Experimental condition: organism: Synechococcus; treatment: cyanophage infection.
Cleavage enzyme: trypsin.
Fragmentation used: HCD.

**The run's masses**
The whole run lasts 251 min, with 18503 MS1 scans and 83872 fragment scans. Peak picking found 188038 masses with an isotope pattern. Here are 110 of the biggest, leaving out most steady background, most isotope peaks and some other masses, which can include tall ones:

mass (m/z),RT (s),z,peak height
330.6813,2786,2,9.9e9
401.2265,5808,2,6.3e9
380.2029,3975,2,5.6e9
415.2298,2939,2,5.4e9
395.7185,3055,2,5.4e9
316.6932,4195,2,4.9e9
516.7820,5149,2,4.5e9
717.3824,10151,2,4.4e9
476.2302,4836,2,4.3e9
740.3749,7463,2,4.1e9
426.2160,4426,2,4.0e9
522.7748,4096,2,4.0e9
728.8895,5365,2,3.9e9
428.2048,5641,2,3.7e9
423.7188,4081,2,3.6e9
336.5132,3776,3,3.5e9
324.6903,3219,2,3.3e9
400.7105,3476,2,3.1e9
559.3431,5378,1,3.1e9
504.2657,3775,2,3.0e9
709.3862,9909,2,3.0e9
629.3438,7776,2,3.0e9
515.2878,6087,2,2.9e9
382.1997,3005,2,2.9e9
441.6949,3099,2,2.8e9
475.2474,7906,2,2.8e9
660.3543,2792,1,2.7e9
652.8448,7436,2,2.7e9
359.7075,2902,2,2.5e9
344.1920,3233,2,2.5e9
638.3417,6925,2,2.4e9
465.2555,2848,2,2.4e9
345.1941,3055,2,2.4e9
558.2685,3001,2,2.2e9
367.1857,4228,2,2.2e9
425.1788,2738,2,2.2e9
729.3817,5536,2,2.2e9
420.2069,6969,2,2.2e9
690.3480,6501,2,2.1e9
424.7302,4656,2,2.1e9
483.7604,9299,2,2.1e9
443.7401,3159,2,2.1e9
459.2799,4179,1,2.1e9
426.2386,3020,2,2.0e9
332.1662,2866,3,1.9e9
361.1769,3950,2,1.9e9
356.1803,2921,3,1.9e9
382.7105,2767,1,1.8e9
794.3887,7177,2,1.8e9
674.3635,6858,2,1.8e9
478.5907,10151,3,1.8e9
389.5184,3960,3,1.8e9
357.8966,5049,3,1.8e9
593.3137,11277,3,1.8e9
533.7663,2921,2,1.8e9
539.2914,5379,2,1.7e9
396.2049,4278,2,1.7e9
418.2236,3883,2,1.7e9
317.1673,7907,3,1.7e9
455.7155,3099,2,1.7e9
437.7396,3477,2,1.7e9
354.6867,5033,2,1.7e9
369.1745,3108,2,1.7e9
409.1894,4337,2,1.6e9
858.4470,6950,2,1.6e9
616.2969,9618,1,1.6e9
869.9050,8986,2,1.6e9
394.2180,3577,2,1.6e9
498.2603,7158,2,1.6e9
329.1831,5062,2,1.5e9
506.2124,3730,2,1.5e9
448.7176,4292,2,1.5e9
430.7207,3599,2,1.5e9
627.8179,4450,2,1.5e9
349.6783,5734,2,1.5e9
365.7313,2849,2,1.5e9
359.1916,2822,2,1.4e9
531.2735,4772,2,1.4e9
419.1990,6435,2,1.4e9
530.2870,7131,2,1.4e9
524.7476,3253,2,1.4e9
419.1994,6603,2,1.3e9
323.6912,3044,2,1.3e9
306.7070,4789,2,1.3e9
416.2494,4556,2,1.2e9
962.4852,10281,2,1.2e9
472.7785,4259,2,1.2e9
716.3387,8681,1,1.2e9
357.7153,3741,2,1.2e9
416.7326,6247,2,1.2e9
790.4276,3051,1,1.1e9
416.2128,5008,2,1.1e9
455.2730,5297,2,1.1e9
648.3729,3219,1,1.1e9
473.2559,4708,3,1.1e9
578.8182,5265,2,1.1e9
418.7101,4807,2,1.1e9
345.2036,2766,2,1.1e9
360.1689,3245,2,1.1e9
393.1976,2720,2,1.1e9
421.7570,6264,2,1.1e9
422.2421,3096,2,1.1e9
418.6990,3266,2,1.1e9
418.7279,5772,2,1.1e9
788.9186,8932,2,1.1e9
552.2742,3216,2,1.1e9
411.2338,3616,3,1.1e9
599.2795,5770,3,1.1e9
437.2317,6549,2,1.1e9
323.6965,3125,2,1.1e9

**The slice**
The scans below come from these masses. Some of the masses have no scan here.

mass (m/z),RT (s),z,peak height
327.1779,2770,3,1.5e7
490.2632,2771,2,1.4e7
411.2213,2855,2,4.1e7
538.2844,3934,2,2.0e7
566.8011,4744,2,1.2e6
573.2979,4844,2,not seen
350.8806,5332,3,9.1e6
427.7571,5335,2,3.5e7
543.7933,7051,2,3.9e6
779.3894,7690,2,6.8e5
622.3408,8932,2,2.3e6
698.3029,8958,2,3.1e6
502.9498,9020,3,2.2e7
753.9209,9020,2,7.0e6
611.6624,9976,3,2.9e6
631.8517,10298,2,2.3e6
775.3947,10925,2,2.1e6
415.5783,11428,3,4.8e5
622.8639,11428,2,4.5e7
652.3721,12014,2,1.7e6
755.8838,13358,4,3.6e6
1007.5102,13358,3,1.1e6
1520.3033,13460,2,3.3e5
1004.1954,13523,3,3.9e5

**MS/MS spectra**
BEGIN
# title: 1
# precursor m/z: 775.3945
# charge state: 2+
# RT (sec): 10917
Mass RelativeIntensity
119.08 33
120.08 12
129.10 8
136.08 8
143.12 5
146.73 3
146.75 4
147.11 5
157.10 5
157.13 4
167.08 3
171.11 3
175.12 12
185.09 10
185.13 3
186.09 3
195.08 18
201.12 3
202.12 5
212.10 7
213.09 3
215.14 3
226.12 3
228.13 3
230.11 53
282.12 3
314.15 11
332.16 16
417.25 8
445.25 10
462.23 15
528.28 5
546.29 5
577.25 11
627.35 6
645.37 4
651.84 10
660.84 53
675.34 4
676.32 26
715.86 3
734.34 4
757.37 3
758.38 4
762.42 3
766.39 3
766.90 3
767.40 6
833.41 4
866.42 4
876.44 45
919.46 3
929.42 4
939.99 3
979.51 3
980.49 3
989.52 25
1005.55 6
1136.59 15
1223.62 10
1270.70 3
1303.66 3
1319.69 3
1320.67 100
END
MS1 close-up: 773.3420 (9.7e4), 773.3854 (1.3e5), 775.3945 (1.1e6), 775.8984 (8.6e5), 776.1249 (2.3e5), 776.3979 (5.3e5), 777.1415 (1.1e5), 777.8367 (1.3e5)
Top hit: TQPSFLTVVDSAER
Match probability: 99%
Peak identities: 120.08 -> immonium F | 157.10 -> PS-28 internal | 167.08 -> PS-18 internal | 175.12 -> y1 | 185.09 -> PS internal | 201.12 -> TV internal | 202.12 -> a2 | 212.10 -> b2-18 | 213.09 -> b2-17 | 215.14 -> LT internal | 226.12 -> QP internal | 230.11 -> b2 | 314.15 -> PSF-18 internal | 332.16 -> PSF internal | 462.23 -> y4 | 577.25 -> y5 | 651.84 -> y12-18(2+) | 660.84 -> y12(2+) | 676.32 -> y6 | 715.86 -> y13-18(2+) | 766.39 -> parent-18(2+) | 876.44 -> y8 | 989.52 -> y9 | 1136.59 -> y10 | 1223.62 -> y11 | 1320.67 -> y12

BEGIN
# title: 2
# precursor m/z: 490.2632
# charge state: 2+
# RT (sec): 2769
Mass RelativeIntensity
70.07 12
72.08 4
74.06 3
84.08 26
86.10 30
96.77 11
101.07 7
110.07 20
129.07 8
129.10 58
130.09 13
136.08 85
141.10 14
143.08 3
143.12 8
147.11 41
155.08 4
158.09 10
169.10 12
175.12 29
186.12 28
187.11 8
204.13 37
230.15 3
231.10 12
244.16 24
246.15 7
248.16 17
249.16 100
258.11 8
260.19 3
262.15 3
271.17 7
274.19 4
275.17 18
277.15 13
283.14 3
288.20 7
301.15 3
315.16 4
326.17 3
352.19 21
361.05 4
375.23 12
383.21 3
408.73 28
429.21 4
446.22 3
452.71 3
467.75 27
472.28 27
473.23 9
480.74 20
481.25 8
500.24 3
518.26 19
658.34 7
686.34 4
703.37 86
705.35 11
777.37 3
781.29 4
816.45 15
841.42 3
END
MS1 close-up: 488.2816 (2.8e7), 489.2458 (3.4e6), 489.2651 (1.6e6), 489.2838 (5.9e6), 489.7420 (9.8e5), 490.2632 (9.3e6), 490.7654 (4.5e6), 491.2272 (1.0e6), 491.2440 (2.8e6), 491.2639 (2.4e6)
Top hit: YIK[+57.0215]NEAGK
Match probability: 90%
Peak identities: 84.08 -> immonium K-17 | 86.10 -> immonium L/I | 101.07 -> AG-28 internal | 129.07 -> AG internal | 129.10 -> y1-18 | 130.09 -> y1-17 | 136.08 -> immonium Y | 147.11 -> y1 | 186.12 -> y2-18 | 187.11 -> y2-17 | 204.13 -> y2 | 249.16 -> a2 | 258.11 -> EAG internal | 275.17 -> y3 | 277.15 -> b2 | 352.19 -> y6(2+) | 408.73 -> y7(2+) | 429.21 -> K[+57.0215]NE internal | 500.24 -> y5-18 | 518.26 -> y5 | 686.34 -> y6-17 | 703.37 -> y6 | 705.35 -> b5 | 816.45 -> y7

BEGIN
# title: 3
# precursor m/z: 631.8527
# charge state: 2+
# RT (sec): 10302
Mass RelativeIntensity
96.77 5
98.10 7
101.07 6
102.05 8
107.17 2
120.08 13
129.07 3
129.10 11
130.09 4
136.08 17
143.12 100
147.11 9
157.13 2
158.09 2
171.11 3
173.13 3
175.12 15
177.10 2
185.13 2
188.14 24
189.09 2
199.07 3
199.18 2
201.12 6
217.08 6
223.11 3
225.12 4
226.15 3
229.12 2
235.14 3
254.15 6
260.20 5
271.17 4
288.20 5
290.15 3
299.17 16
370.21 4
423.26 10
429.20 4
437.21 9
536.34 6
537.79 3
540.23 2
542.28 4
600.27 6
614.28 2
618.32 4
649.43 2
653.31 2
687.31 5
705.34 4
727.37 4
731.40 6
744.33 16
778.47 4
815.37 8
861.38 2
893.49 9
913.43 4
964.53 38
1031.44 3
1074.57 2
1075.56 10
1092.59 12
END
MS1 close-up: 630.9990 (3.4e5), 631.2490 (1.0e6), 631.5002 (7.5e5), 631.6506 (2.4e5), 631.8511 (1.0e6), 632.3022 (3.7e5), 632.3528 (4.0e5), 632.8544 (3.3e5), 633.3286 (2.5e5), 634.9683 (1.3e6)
Top hit: [+57.0215]-IQADEILYLK
Match probability: 85%
Peak identities: 101.07 -> immonium Q | 102.05 -> immonium E | 129.10 -> y1-18 | 130.09 -> y1-17 | 136.08 -> immonium Y | 143.12 -> a1 | 147.11 -> y1 | 171.11 -> b1 | 260.20 -> y2 | 271.17 -> a2 | 299.17 -> b2 | 370.21 -> b3 | 423.26 -> y3 | 429.20 -> ADEI internal | 536.34 -> y4 | 537.79 -> y9-18(2+) | 614.28 -> b5 | 649.43 -> y5 | 778.47 -> y6 | 893.49 -> y7 | 964.53 -> y8 | 1074.57 -> y9-18 | 1075.56 -> y9-17 | 1092.59 -> y9

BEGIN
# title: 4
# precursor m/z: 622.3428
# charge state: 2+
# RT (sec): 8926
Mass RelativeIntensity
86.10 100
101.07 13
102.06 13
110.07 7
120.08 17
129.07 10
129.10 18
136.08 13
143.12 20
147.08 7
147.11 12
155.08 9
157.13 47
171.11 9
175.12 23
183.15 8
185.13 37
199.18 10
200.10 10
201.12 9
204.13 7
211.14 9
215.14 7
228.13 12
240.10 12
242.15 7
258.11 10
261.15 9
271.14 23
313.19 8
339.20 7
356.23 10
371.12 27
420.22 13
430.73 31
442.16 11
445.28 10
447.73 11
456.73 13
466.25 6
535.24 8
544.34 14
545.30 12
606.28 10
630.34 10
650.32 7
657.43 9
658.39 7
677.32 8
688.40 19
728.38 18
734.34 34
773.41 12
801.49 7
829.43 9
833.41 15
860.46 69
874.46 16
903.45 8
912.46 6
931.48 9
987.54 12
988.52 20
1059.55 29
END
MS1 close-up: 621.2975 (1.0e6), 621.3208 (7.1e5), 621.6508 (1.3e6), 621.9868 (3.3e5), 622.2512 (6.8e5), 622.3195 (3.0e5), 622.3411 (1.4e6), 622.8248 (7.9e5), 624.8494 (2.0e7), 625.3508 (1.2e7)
Top hit: AIAGAPLQEAFR
Match probability: 99%
Peak identities: 86.10 -> immonium L/I | 101.07 -> immonium Q | 102.06 -> immonium E | 120.08 -> immonium F | 129.07 -> AG internal | 157.13 -> a2 | 175.12 -> y1 | 183.15 -> PL-28 internal | 185.13 -> b2 | 200.10 -> AGA internal | 211.14 -> PL internal | 240.10 -> QE-18 internal | 242.15 -> LQ internal | 258.11 -> QE internal | 313.19 -> b4 | 339.20 -> PLQ internal | 430.73 -> y7(2+) | 466.25 -> y8(2+) | 650.32 -> y5 | 860.46 -> y7 | 988.52 -> y9 | 1059.55 -> y10

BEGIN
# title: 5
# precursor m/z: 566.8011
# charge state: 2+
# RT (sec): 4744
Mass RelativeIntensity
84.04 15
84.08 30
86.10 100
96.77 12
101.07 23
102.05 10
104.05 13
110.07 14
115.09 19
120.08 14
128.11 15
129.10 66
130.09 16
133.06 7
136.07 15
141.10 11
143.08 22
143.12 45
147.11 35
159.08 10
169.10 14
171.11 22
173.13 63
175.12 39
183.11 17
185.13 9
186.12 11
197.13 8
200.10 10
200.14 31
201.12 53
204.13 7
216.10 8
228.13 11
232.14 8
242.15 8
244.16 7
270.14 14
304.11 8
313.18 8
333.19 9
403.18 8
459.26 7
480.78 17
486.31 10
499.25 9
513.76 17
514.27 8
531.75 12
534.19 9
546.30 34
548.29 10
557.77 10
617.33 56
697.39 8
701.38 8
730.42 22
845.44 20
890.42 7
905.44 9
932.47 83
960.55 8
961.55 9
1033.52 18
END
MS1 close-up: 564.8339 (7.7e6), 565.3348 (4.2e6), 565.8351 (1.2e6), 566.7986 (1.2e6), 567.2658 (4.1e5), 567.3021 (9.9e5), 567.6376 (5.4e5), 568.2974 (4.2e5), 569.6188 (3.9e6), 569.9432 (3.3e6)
Top hit: VTSDLASQGVR
Match probability: 99%
Peak identities: 84.04 -> immonium Q-17 | 86.10 -> immonium L/I | 101.07 -> immonium Q | 159.08 -> AS internal | 173.13 -> a2 | 175.12 -> y1 | 183.11 -> b2-18 | 185.13 -> LA internal | 201.12 -> b2 | 216.10 -> SQ internal | 270.14 -> b3-18 | 304.11 -> TSD internal | 403.18 -> b4 | 546.30 -> y5 | 617.33 -> y6 | 730.42 -> y7 | 845.44 -> y8 | 932.47 -> y9 | 1033.52 -> y10

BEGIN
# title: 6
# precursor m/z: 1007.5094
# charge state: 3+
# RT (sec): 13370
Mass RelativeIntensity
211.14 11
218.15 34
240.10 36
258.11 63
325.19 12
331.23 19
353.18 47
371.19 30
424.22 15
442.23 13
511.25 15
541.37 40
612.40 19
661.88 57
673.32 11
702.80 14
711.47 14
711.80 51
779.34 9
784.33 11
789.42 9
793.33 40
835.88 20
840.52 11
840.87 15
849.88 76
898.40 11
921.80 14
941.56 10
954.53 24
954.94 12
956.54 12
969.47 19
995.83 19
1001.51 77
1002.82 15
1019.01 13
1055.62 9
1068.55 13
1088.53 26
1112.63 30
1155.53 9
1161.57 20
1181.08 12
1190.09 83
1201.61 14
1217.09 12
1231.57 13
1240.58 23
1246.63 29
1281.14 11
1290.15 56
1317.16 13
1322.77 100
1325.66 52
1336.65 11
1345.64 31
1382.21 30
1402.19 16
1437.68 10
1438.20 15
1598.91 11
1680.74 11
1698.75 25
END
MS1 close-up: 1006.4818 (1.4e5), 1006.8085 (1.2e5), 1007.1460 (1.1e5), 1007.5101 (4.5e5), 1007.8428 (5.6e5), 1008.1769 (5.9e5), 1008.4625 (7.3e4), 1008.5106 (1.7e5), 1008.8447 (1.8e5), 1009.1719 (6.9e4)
Top hit: EQLASLGGEVVGEDYLPLGNTEVAPIIAK, carrying a potassium ion in place of a proton (+37.956 Da) at an undetermined site
Match probability: 90%
Peak identities: 211.14 -> LP internal | 218.15 -> y2 | 240.10 -> b2-18 | 258.11 -> b2 | 331.23 -> y3 | 353.18 -> b3-18 | 371.19 -> b3 | 424.22 -> b4-18 | 442.23 -> b4 | 511.25 -> b5-18 | 541.37 -> y5 | 612.40 -> y6 | 661.88 -> y13(2+) | 711.47 -> y7 | 840.52 -> y8 | 941.56 -> y9 | 969.47 -> y18(2+) | 1001.51 -> parent-18(3+) | 1019.01 -> y19(2+) | 1068.55 -> y20(2+) | 1112.63 -> y11 | 1161.57 -> y22(2+) | 1181.08 -> y23-18(2+) | 1190.09 -> y23(2+) | 1246.63 -> y24(2+) | 1281.14 -> y25-18(2+) | 1290.15 -> y25(2+) | 1317.16 -> y26-17(2+) | 1322.77 -> y13 | 1325.66 -> y26(2+) | 1382.21 -> y27(2+) | 1598.91 -> y15 | 1680.74 -> b16-18 | 1698.75 -> b16

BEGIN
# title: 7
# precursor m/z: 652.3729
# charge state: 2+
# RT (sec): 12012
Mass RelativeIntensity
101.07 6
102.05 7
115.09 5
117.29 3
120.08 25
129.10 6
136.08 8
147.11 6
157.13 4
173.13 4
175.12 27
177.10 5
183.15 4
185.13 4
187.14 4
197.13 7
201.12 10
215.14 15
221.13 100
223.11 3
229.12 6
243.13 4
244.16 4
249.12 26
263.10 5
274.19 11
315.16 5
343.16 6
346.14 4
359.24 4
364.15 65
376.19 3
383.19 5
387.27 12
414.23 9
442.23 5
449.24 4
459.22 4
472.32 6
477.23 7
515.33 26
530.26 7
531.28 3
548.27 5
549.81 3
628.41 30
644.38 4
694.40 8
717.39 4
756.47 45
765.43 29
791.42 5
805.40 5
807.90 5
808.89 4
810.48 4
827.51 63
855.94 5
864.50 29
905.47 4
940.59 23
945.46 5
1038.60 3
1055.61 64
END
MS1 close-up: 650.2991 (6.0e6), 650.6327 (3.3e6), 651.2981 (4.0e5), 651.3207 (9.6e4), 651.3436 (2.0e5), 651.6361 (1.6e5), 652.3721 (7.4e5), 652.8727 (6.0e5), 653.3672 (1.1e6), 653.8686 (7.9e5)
Top hit: TFDLAQLQLVR
Match probability: 99%
Peak identities: 101.07 -> immonium Q | 120.08 -> immonium F | 157.13 -> LA-28 internal | 175.12 -> y1 | 185.13 -> LA internal | 201.12 -> DL-28 internal | 221.13 -> a2 | 229.12 -> DL internal | 249.12 -> b2 | 263.10 -> FD internal | 274.19 -> y2 | 346.14 -> b3-18 | 364.15 -> b3 | 376.19 -> FDL internal | 387.27 -> y3 | 449.24 -> a4 | 459.22 -> b4-18 | 477.23 -> b4 | 515.33 -> y4 | 530.26 -> b5-18 | 548.27 -> b5 | 628.41 -> y5 | 756.47 -> y6 | 810.48 -> y7-17 | 827.51 -> y7 | 940.59 -> y8 | 1055.61 -> y9

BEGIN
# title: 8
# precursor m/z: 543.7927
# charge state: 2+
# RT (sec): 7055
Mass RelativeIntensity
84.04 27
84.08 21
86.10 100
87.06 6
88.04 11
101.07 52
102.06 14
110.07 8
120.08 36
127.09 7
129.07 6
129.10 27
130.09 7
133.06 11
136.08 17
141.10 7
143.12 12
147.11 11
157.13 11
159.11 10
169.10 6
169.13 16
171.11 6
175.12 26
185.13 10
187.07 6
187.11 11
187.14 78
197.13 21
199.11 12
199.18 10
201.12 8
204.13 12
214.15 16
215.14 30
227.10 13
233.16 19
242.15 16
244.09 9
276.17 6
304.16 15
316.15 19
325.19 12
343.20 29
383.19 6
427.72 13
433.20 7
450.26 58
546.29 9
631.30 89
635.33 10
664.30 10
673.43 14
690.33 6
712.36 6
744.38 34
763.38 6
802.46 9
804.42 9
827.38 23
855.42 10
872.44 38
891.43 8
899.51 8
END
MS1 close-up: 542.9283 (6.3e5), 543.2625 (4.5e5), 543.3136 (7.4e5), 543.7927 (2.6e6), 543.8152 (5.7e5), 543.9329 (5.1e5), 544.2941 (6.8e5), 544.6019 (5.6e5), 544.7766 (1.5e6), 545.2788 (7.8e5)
Top hit: TLQLPTEER
Match probability: 99%
Peak identities: 84.04 -> immonium E-18 | 86.10 -> immonium L/I | 101.07 -> immonium Q | 102.06 -> immonium E | 171.11 -> PT-28 internal | 175.12 -> y1 | 187.14 -> a2 | 197.13 -> b2-18 | 199.11 -> PT internal | 214.15 -> LQ-28 internal | 215.14 -> b2 | 242.15 -> LQ internal | 304.16 -> y2 | 316.15 -> y5(2+) | 325.19 -> b3-18 | 343.20 -> b3 | 427.72 -> y7-18(2+) | 433.20 -> y3 | 631.30 -> y5 | 744.38 -> y6 | 855.42 -> y7-17 | 872.44 -> y7

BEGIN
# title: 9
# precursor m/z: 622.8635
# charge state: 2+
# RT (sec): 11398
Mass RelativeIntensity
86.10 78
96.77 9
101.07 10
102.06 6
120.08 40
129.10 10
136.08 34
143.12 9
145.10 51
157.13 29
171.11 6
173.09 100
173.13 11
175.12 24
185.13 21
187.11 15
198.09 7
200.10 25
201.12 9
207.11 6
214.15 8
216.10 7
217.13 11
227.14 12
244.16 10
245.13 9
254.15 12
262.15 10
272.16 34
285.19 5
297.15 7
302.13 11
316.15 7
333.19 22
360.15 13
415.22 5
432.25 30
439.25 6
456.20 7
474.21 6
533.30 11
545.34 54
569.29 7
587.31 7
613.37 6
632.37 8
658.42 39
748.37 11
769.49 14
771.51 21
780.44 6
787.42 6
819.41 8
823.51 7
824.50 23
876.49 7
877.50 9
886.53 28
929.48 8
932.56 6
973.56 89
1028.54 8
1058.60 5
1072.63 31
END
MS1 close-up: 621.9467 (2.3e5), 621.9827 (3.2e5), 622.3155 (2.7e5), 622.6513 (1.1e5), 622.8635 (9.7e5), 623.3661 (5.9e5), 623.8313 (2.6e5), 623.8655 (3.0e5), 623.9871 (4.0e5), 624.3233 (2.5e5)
Top hit: TAVSDLILVASR
Match probability: 99%
Peak identities: 86.10 -> immonium L/I | 143.12 -> AV-28 internal | 145.10 -> a2 | 171.11 -> AV internal | 173.09 -> b2 | 175.12 -> y1 | 187.11 -> VS internal | 244.16 -> a3 | 245.13 -> y2-17 | 254.15 -> b3-18 | 262.15 -> y2 | 272.16 -> b3 | 302.13 -> VSD internal | 316.15 -> SDL internal | 333.19 -> y3 | 415.22 -> VSDL internal | 432.25 -> y4 | 456.20 -> b5-18 | 474.21 -> b5 | 545.34 -> y5 | 569.29 -> b6-18 | 658.42 -> y6 | 771.51 -> y7 | 886.53 -> y8 | 973.56 -> y9 | 1072.63 -> y10

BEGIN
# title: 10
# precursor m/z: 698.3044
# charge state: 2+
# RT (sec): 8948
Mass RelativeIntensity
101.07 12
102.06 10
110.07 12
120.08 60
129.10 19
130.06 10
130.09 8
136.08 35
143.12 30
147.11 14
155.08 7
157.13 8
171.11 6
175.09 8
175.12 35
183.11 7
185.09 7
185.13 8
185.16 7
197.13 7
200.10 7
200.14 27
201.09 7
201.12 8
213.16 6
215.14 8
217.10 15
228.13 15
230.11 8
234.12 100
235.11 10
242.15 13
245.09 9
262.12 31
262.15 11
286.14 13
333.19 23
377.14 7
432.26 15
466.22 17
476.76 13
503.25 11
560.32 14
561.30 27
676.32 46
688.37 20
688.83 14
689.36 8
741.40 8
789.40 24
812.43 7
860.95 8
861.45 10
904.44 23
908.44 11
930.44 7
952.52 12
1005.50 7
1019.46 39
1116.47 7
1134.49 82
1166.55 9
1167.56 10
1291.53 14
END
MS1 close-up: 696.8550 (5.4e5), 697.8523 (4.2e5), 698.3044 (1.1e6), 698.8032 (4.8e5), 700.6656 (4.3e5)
Top hit: NFDDDLDEVASR
Match probability: 99%
Peak identities: 102.06 -> immonium E | 120.08 -> immonium F | 143.12 -> VA-28 internal | 171.11 -> VA internal | 175.12 -> y1 | 234.12 -> a2 | 245.09 -> b2-17 | 262.12 -> b2 | 262.15 -> y2 | 333.19 -> y3 | 377.14 -> b3 | 432.26 -> y4 | 561.30 -> y5 | 676.32 -> y6 | 789.40 -> y7 | 904.44 -> y8 | 1019.46 -> y9 | 1134.49 -> y10

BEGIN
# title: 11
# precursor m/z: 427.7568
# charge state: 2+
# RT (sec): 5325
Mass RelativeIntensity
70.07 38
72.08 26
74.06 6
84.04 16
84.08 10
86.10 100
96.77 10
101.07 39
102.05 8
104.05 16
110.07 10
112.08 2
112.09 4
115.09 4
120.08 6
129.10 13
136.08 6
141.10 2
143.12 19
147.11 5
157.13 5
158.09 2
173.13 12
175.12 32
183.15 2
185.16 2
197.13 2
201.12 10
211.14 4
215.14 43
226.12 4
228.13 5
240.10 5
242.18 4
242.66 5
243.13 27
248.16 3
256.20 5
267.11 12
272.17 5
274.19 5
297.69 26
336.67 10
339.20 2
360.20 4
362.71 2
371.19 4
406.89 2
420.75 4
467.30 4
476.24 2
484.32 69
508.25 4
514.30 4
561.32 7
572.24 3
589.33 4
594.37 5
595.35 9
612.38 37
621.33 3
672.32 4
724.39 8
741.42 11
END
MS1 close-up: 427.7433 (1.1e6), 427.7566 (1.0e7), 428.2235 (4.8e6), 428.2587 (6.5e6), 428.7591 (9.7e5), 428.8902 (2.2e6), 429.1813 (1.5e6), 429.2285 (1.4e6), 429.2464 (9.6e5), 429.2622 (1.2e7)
Top hit: LEQPLVR
Match probability: 99%
Peak identities: 70.07 -> immonium P | 72.08 -> immonium V | 84.04 -> immonium E-18 | 86.10 -> immonium L/I | 101.07 -> immonium Q | 102.05 -> immonium E | 112.09 -> immonium R-17 | 158.09 -> y1-17 | 175.12 -> y1 | 183.15 -> PL-28 internal | 211.14 -> PL internal | 215.14 -> a2 | 226.12 -> QP internal | 242.66 -> y4(2+) | 243.13 -> b2 | 274.19 -> y2 | 339.20 -> QPL internal | 362.71 -> y6-17(2+) | 371.19 -> b3 | 467.30 -> y4-17 | 484.32 -> y4 | 595.35 -> y5-17 | 612.38 -> y5 | 741.42 -> y6

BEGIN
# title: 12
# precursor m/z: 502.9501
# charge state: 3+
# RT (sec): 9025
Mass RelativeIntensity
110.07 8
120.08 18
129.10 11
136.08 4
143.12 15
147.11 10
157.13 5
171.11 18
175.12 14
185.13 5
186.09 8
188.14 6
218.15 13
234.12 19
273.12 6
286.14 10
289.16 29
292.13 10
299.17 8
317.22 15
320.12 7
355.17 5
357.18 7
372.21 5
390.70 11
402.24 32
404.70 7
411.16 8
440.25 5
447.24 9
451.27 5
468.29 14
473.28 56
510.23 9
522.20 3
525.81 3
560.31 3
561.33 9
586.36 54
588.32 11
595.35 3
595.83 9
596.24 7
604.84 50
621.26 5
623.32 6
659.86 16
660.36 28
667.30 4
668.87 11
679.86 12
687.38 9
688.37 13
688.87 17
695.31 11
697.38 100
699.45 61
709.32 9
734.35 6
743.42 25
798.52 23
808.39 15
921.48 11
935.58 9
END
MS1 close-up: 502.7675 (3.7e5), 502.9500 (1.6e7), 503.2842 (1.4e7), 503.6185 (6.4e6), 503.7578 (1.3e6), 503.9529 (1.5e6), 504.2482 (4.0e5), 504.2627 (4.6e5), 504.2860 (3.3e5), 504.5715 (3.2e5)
Top hit: LGQSADHVILALGGR
Match probability: 99%
Peak identities: 110.07 -> immonium H | 143.12 -> a2 | 157.13 -> LA-28 internal | 171.11 -> b2 | 175.12 -> y1 | 185.13 -> LA internal | 186.09 -> GQ internal | 273.12 -> GQS internal | 289.16 -> y3 | 299.17 -> b3 | 355.17 -> b7(2+) | 402.24 -> y4 | 404.70 -> b8(2+) | 411.16 -> SADH internal | 468.29 -> y9(2+) | 473.28 -> y5 | 525.81 -> y10(2+) | 561.33 -> y11(2+) | 586.36 -> y6 | 595.83 -> y12-18(2+) | 604.84 -> y12(2+) | 659.86 -> y13-18(2+) | 660.36 -> y13-17(2+) | 668.87 -> y13(2+) | 688.37 -> y14-18(2+) | 688.87 -> y14-17(2+) | 697.38 -> y14(2+) | 699.45 -> y7 | 709.32 -> b7 | 798.52 -> y8 | 808.39 -> b8 | 921.48 -> b9 | 935.58 -> y9

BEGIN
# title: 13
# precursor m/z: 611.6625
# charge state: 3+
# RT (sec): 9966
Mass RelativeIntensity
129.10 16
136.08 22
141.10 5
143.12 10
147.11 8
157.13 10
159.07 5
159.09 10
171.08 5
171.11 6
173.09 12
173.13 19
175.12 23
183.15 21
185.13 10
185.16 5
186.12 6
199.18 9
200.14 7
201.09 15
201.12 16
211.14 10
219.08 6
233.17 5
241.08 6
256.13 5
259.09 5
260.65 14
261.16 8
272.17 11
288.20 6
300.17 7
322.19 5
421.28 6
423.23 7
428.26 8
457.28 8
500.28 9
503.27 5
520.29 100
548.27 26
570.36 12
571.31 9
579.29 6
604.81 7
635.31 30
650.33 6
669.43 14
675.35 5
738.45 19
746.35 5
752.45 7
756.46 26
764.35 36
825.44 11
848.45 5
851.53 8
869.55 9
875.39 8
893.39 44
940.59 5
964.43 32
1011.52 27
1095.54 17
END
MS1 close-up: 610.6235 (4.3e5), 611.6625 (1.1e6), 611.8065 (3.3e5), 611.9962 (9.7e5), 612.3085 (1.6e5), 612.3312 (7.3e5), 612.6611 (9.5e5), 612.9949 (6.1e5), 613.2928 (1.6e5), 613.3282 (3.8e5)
Top hit: LSK[+57.0215]ALVSLAEEDPTFR
Match probability: 35%
Could also be: [+57.0215]-LSKALVSLAEEDPTFR - 35%
Too few site-determining ions to place the modification firmly.
Peak identities (first sequence): 157.13 -> AL-28 internal | 173.09 -> AE-28 internal | 173.13 -> a2 | 175.12 -> y1 | 185.13 -> AL internal | 201.09 -> AE internal | 201.12 -> b2 | 241.08 -> EE-18 internal | 259.09 -> EE internal | 260.65 -> y4(2+) | 322.19 -> y2 | 423.23 -> y3 | 457.28 -> b4 | 520.29 -> y4 | 570.36 -> b5 | 635.31 -> y5 | 669.43 -> b6 | 738.45 -> b7-18 | 746.35 -> y6-18 | 756.46 -> b7 | 764.35 -> y6 | 851.53 -> b8-18 | 869.55 -> b8 | 875.39 -> y7-18 | 893.39 -> y7 | 964.43 -> y8

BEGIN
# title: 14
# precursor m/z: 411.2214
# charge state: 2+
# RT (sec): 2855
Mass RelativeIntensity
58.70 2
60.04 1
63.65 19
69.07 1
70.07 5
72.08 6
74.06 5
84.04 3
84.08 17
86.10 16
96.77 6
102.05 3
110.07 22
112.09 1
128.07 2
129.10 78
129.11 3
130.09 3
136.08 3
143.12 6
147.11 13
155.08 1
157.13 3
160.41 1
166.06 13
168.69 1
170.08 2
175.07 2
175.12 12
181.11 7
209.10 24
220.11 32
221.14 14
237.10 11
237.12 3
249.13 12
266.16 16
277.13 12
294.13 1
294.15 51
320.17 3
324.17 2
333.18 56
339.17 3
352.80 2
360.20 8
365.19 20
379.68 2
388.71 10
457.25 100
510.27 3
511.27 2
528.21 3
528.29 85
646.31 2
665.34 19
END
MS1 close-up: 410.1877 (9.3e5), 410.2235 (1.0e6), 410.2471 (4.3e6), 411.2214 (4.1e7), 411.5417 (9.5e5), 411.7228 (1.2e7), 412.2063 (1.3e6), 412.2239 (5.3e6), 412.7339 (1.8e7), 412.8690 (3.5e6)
Top hit: [+57.0215]-VHAPGAGR
Match probability: 60%
Peak identities: 70.07 -> immonium P | 72.08 -> immonium V | 110.07 -> immonium H | 112.09 -> immonium R-17 | 129.10 -> a1 | 129.11 -> immonium R | 155.08 -> PG internal | 175.12 -> y1 | 181.11 -> HA-28 internal | 209.10 -> HA internal | 266.16 -> a2 | 294.15 -> b2 | 333.18 -> y7(2+) | 360.20 -> y4 | 365.19 -> b3 | 457.25 -> y5 | 528.29 -> y6 | 665.34 -> y7

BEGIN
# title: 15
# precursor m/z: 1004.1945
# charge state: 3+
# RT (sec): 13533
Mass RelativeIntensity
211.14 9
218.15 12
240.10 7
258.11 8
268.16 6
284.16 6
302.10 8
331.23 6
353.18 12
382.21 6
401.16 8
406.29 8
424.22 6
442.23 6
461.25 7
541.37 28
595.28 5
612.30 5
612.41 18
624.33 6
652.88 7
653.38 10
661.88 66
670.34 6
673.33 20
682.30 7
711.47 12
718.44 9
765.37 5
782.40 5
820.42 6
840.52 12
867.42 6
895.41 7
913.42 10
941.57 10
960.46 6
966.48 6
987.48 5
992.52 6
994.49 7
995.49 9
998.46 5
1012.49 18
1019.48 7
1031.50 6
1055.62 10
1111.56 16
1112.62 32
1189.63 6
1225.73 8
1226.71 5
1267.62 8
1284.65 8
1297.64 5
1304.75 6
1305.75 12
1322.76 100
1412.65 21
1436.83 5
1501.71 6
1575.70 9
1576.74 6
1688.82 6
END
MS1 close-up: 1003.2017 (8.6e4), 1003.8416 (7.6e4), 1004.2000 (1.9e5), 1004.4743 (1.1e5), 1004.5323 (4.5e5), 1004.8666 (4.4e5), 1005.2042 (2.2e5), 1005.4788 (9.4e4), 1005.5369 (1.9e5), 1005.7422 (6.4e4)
Compared with scan 6, the neutral mass is about 9.94 Da lighter. Recurring here: scan 6's y5, y6, y7, y8, y9, y11, y13 and y13(2+). Moved by the same mass: scan 6's b16 to 1688.82.
Top hit: EQLAS[+27.9949]LGGEVVGEDYLPLGNTEVAPIIAK
Match probability: 75%
Peak identities: 211.14 -> LP internal | 218.15 -> y2 | 240.10 -> b2-18 | 258.11 -> b2 | 268.16 -> PLG internal | 302.10 -> GED internal | 331.23 -> y3 | 353.18 -> b3-18 | 382.21 -> PLGN internal | 401.16 -> VGED internal | 424.22 -> b4-18 | 442.23 -> b4 | 541.37 -> y5 | 612.30 -> PLGNTE internal | 612.41 -> y6 | 652.88 -> y13-18(2+) | 653.38 -> y13-17(2+) | 661.88 -> y13(2+) | 670.34 -> b6 | 711.47 -> y7 | 718.44 -> y14(2+) | 840.52 -> y8 | 895.41 -> b9-18 | 913.42 -> b9 | 941.57 -> y9 | 994.49 -> b10-18 | 995.49 -> b10-18 isotope | 1012.49 -> b10 | 1055.62 -> y10 | 1111.56 -> b11 | 1112.62 -> y11 | 1225.73 -> y12 | 1297.64 -> b13 | 1304.75 -> y13-18 | 1305.75 -> y13-17 | 1322.76 -> y13 | 1412.65 -> b14 | 1575.70 -> b15 | 1688.82 -> b16

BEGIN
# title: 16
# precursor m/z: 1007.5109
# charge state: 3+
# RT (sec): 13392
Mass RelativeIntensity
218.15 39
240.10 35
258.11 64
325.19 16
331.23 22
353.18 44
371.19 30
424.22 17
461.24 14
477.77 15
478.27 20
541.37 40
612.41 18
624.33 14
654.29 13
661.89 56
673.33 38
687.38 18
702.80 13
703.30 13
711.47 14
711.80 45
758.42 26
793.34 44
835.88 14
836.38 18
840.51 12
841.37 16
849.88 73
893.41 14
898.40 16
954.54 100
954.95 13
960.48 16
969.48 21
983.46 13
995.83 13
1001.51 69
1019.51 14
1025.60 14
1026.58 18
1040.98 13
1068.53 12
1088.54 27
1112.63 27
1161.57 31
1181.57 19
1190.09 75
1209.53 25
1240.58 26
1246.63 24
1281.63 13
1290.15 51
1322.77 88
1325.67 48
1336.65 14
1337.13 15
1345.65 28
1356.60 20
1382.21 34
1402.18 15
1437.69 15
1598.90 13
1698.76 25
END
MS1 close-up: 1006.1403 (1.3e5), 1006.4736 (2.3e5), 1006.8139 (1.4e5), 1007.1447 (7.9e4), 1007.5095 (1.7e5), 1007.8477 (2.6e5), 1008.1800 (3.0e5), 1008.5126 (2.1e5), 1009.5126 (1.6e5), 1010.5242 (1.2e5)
Same precursor as scan 6 and at about the same time. A modification may sit on another residue here, which would move the fragments between the two sites. Recurring here: scan 6's y15, y18(2+), y22(2+), y23(2+), y24(2+), y25(2+), y26(2+) and y27(2+).
Top hit: EQLASLGGEVVGEDYLPLGNTEVAPIIAK with a potassium ion in place of a proton (+37.956 Da) (unlocalised)
Match probability: 90%
Peak identities: 218.15 -> y2 | 240.10 -> b2-18 | 258.11 -> b2 | 331.23 -> y3 | 353.18 -> b3-18 | 371.19 -> b3 | 424.22 -> b4-18 | 541.37 -> y5 | 612.41 -> y6 | 624.33 -> b6-18 | 661.89 -> y13(2+) | 711.47 -> y7 | 840.51 -> y8 | 960.48 -> y18-18(2+) | 969.48 -> y18(2+) | 1001.51 -> parent-18(3+) | 1112.63 -> y11 | 1161.57 -> y22(2+) | 1181.57 -> y23-17(2+) | 1190.09 -> y23(2+) | 1246.63 -> y24(2+) | 1281.63 -> y25-17(2+) | 1290.15 -> y25(2+) | 1322.77 -> y13 | 1325.67 -> y26(2+) | 1382.21 -> y27(2+) | 1598.90 -> y15 | 1698.76 -> b16

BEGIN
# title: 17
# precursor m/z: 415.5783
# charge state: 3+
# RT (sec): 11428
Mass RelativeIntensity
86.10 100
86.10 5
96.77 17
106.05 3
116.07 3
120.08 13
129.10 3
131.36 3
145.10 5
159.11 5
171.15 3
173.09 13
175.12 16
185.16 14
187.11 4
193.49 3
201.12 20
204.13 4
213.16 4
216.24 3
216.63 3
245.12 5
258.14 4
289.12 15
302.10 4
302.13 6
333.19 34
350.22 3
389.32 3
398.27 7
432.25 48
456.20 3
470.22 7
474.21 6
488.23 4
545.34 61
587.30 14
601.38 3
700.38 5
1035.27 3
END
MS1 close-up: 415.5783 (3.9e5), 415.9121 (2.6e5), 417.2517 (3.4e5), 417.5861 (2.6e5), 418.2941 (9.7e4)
Same neutral mass as scan 9, in a different charge state and at about the same time. Shared peaks include scan 9's b2, b5, y1, y3, y4 and y5.
Top hit: TAVSDLILVASR
Match probability: 99%
Peak identities: 86.10 -> immonium L/I | 145.10 -> a2 | 159.11 -> VS-28 internal | 173.09 -> b2 | 175.12 -> y1 | 185.16 -> LV-28 internal | 187.11 -> VS internal | 213.16 -> LV internal | 216.63 -> y4(2+) | 245.12 -> y2-17 | 258.14 -> AVS internal | 302.13 -> VSD internal | 333.19 -> y3 | 432.25 -> y4 | 456.20 -> b5-18 | 474.21 -> b5 | 545.34 -> y5 | 587.30 -> b6 | 700.38 -> b7

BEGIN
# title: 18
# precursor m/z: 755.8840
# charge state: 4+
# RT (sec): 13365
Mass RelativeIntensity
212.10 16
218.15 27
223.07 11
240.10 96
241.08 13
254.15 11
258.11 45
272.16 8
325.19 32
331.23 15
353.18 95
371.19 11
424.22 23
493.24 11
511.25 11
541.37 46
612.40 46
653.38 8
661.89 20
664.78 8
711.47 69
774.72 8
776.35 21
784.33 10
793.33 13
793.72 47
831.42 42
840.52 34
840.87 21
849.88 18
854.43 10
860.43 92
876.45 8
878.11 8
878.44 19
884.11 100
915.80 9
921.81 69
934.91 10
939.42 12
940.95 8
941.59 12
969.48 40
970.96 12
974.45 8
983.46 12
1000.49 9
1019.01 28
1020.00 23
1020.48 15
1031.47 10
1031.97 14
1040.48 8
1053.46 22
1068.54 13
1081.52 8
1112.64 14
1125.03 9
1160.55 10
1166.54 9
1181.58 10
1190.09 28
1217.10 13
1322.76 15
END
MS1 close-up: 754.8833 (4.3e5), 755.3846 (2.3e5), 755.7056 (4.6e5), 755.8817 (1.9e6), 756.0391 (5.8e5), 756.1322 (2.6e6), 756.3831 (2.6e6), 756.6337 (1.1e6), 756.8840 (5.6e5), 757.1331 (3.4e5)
Same neutral mass as scan 6, in a different charge state and at about the same time. A modification may sit on another residue here, which would move the fragments between the two sites. Recurring here: that scan's y7, y8, y13, y13(2+), y18(2+), y19(2+), y20(2+) and y23(2+).
Top hit: EQLASLGGEVVGEDYLPLGNTEVAPIIAK + a calcium ion in place of two protons (+37.947 Da) (site open)
Match probability: 90%
Peak identities: 218.15 -> y2 | 240.10 -> b2-18 | 241.08 -> b2-17 | 254.15 -> LAS-18 internal | 258.11 -> b2 | 272.16 -> LAS internal | 331.23 -> y3 | 353.18 -> b3-18 | 371.19 -> b3 | 424.22 -> b4-18 | 511.25 -> b5-18 | 541.37 -> y5 | 612.40 -> y6 | 653.38 -> y13-17(2+) | 661.89 -> y13(2+) | 711.47 -> y7 | 840.52 -> y8 | 876.45 -> y16(2+) | 969.48 -> y18(2+) | 1019.01 -> y19(2+) | 1068.54 -> y20(2+) | 1181.58 -> y23-17(2+) | 1190.09 -> y23(2+) | 1322.76 -> y13

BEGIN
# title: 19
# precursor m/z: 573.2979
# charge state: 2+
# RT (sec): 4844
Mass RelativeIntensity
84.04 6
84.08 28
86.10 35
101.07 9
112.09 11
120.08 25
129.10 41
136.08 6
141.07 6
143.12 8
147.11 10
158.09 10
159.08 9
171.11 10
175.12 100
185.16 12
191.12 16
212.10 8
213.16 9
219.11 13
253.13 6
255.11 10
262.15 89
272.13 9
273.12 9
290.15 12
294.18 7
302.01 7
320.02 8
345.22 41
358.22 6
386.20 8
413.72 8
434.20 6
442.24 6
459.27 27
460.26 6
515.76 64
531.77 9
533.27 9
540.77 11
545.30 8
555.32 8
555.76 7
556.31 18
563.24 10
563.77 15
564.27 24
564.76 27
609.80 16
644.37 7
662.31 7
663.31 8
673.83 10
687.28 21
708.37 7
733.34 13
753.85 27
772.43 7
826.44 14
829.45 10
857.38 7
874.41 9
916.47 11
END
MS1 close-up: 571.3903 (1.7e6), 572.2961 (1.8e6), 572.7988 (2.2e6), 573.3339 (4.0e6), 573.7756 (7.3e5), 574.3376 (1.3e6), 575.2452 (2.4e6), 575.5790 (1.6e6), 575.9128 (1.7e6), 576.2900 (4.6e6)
Top hit: GTASGGAVEGIAR
Match probability: 99%
Peak identities: 84.04 -> immonium E-18 | 86.10 -> immonium L/I | 112.09 -> immonium R-17 | 141.07 -> b2-18 | 158.09 -> y1-17 | 159.08 -> b2 | 175.12 -> y1 | 212.10 -> b3-18 | 273.12 -> ASGG internal | 545.30 -> y5 | 644.37 -> y6 | 772.43 -> y8 | 829.45 -> y9 | 916.47 -> y10

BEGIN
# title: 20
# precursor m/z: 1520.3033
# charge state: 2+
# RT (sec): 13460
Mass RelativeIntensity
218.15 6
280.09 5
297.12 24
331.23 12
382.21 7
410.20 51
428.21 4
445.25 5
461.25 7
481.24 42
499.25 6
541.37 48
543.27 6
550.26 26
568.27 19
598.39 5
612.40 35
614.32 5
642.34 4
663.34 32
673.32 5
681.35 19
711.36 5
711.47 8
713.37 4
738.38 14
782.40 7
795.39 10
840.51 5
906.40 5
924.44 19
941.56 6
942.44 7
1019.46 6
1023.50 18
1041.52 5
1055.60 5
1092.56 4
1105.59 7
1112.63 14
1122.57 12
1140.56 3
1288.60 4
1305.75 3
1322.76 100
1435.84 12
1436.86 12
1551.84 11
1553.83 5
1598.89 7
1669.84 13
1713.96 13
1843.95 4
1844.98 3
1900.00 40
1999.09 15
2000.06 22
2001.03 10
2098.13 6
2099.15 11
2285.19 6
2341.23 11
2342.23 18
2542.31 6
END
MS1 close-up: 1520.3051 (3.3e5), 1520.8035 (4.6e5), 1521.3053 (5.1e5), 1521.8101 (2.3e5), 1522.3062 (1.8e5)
Relative to scan 16, this peptide measures about 19.08 Da heavier. The peaks in common include that scan's y3, y5, y6, y7, y8, y11, y13 and y15.
Top hit: E[+57.0215]QLASLGGEVVGEDYLPLGNTEVAPIIAK
Match probability: 55%
Peak identities: 218.15 -> y2 | 297.12 -> b2-18 | 331.23 -> y3 | 382.21 -> PLGN internal | 410.20 -> b3-18 | 428.21 -> b3 | 481.24 -> b4-18 | 499.25 -> b4 | 541.37 -> y5 | 568.27 -> b5-18 | 612.40 -> y6 | 681.35 -> b6-18 | 711.47 -> y7 | 738.38 -> b7-18 | 795.39 -> b8-18 | 840.51 -> y8 | 924.44 -> b9-18 | 941.56 -> y9 | 942.44 -> b9 | 1023.50 -> b10-18 | 1041.52 -> b10 | 1055.60 -> y10 | 1105.59 -> y21-17(2+) | 1112.63 -> y11 | 1122.57 -> b11-18 | 1140.56 -> b11 | 1305.75 -> y13-17 | 1322.76 -> y13 | 1435.84 -> y14 | 1598.89 -> y15 | 1713.96 -> y16 | 1900.00 -> y18 | 1999.09 -> y19 | 2098.13 -> y20 | 2341.23 -> y23 | 2342.23 -> y23 isotope

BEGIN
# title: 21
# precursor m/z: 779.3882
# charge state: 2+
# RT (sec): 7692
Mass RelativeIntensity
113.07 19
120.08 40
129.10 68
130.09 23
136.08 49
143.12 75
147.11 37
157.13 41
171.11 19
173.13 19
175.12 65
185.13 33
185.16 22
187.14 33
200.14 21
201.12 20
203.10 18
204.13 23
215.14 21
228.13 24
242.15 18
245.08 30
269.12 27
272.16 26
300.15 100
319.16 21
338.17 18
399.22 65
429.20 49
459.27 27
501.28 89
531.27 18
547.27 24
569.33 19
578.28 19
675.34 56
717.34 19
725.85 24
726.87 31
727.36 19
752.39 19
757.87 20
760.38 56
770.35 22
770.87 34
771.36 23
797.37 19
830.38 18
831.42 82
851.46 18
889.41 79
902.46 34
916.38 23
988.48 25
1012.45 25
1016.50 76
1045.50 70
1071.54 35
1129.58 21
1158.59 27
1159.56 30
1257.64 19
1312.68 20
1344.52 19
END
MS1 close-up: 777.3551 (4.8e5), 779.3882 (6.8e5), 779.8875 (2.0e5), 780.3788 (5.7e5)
Top hit: AIDEINAAGGVEVDGK
Match probability: 99%
Peak identities: 129.10 -> y1-18 | 130.09 -> y1-17 | 147.11 -> y1 | 157.13 -> a2 | 185.13 -> b2 | 204.13 -> y2 | 272.16 -> a3 | 300.15 -> b3 | 319.16 -> y3 | 429.20 -> b4 | 547.27 -> y5 | 727.36 -> b7 | 760.38 -> y8 | 770.87 -> parent-17(2+) | 831.42 -> y9 | 902.46 -> y10 | 1016.50 -> y11 | 1129.58 -> y12

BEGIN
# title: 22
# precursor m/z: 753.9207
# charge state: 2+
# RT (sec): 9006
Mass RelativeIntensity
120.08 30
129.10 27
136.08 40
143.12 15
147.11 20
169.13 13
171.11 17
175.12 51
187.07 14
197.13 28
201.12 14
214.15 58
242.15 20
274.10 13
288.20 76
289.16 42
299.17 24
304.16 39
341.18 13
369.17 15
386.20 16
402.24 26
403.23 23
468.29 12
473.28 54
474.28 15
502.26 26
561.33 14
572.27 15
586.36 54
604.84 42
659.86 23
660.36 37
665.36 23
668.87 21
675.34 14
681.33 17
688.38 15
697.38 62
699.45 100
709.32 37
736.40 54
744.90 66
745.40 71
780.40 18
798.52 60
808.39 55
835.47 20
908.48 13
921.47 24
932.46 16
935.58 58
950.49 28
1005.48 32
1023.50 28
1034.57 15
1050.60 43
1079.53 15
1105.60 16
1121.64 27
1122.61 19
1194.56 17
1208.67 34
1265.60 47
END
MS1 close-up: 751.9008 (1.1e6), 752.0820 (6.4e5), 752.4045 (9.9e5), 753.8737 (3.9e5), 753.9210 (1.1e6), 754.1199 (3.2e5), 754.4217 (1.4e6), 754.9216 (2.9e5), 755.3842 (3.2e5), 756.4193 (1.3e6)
The same neutral mass as scan 12, in a different charge state and at about the same time. Shared peaks include that scan's y7, y8, y9, y9(2+), y11(2+), y12(2+), y13(2+) and y14(2+).
Top hit: LGQSADHVILALGGR
Match probability: 99%
Peak identities: 143.12 -> a2 | 171.11 -> b2 | 175.12 -> y1 | 187.07 -> AD internal | 242.15 -> ALG internal | 274.10 -> SAD internal | 289.16 -> y3 | 299.17 -> b3 | 369.17 -> b4-17 | 386.20 -> b4 | 402.24 -> y4 | 468.29 -> y9(2+) | 473.28 -> y5 | 561.33 -> y11(2+) | 572.27 -> b6 | 586.36 -> y6 | 604.84 -> y12(2+) | 659.86 -> y13-18(2+) | 660.36 -> y13-17(2+) | 668.87 -> y13(2+) | 681.33 -> a7 | 688.38 -> y14-18(2+) | 697.38 -> y14(2+) | 699.45 -> y7 | 709.32 -> b7 | 745.40 -> parent-17(2+) | 798.52 -> y8 | 808.39 -> b8 | 921.47 -> b9 | 935.58 -> y9 | 1034.57 -> b10 | 1050.60 -> y10 | 1105.60 -> b11 | 1121.64 -> y11 | 1208.67 -> y12

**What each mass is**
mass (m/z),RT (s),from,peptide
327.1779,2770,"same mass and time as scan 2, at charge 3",YIK[+57.0215]NEAGK
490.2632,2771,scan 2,YIK[+57.0215]NEAGK
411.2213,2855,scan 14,[+57.0215]-VHAPGAGR (uncertain)
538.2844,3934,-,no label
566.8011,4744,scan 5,VTSDLASQGVR
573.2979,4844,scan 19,GTASGGAVEGIAR
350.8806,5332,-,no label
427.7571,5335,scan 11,LEQPLVR
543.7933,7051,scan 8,TLQLPTEER
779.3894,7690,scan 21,AIDEINAAGGVEVDGK
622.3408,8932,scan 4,AIAGAPLQEAFR
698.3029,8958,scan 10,NFDDDLDEVASR
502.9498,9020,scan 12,LGQSADHVILALGGR
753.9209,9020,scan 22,LGQSADHVILALGGR
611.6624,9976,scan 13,LSK[+57.0215]ALVSLAEEDPTFR (only a guess)
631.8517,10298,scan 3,[+57.0215]-IQADEILYLK
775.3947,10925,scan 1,TQPSFLTVVDSAER
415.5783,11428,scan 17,TAVSDLILVASR
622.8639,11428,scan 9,TAVSDLILVASR
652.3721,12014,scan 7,TFDLAQLQLVR
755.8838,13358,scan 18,"EQLASLGGEVVGEDYLPLGNTEVAPIIAK, carrying a calcium ion in place of two protons (+37.947 Da) at an undetermined site"
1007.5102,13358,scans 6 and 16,EQLASLGGEVVGEDYLPLGNTEVAPIIAK with a potassium ion in place of a proton (+37.956 Da) (unlocalised)
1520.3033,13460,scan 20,E[+57.0215]QLASLGGEVVGEDYLPLGNTEVAPIIAK (uncertain)
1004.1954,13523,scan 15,EQLAS[+27.9949]LGGEVVGEDYLPLGNTEVAPIIAK (uncertain)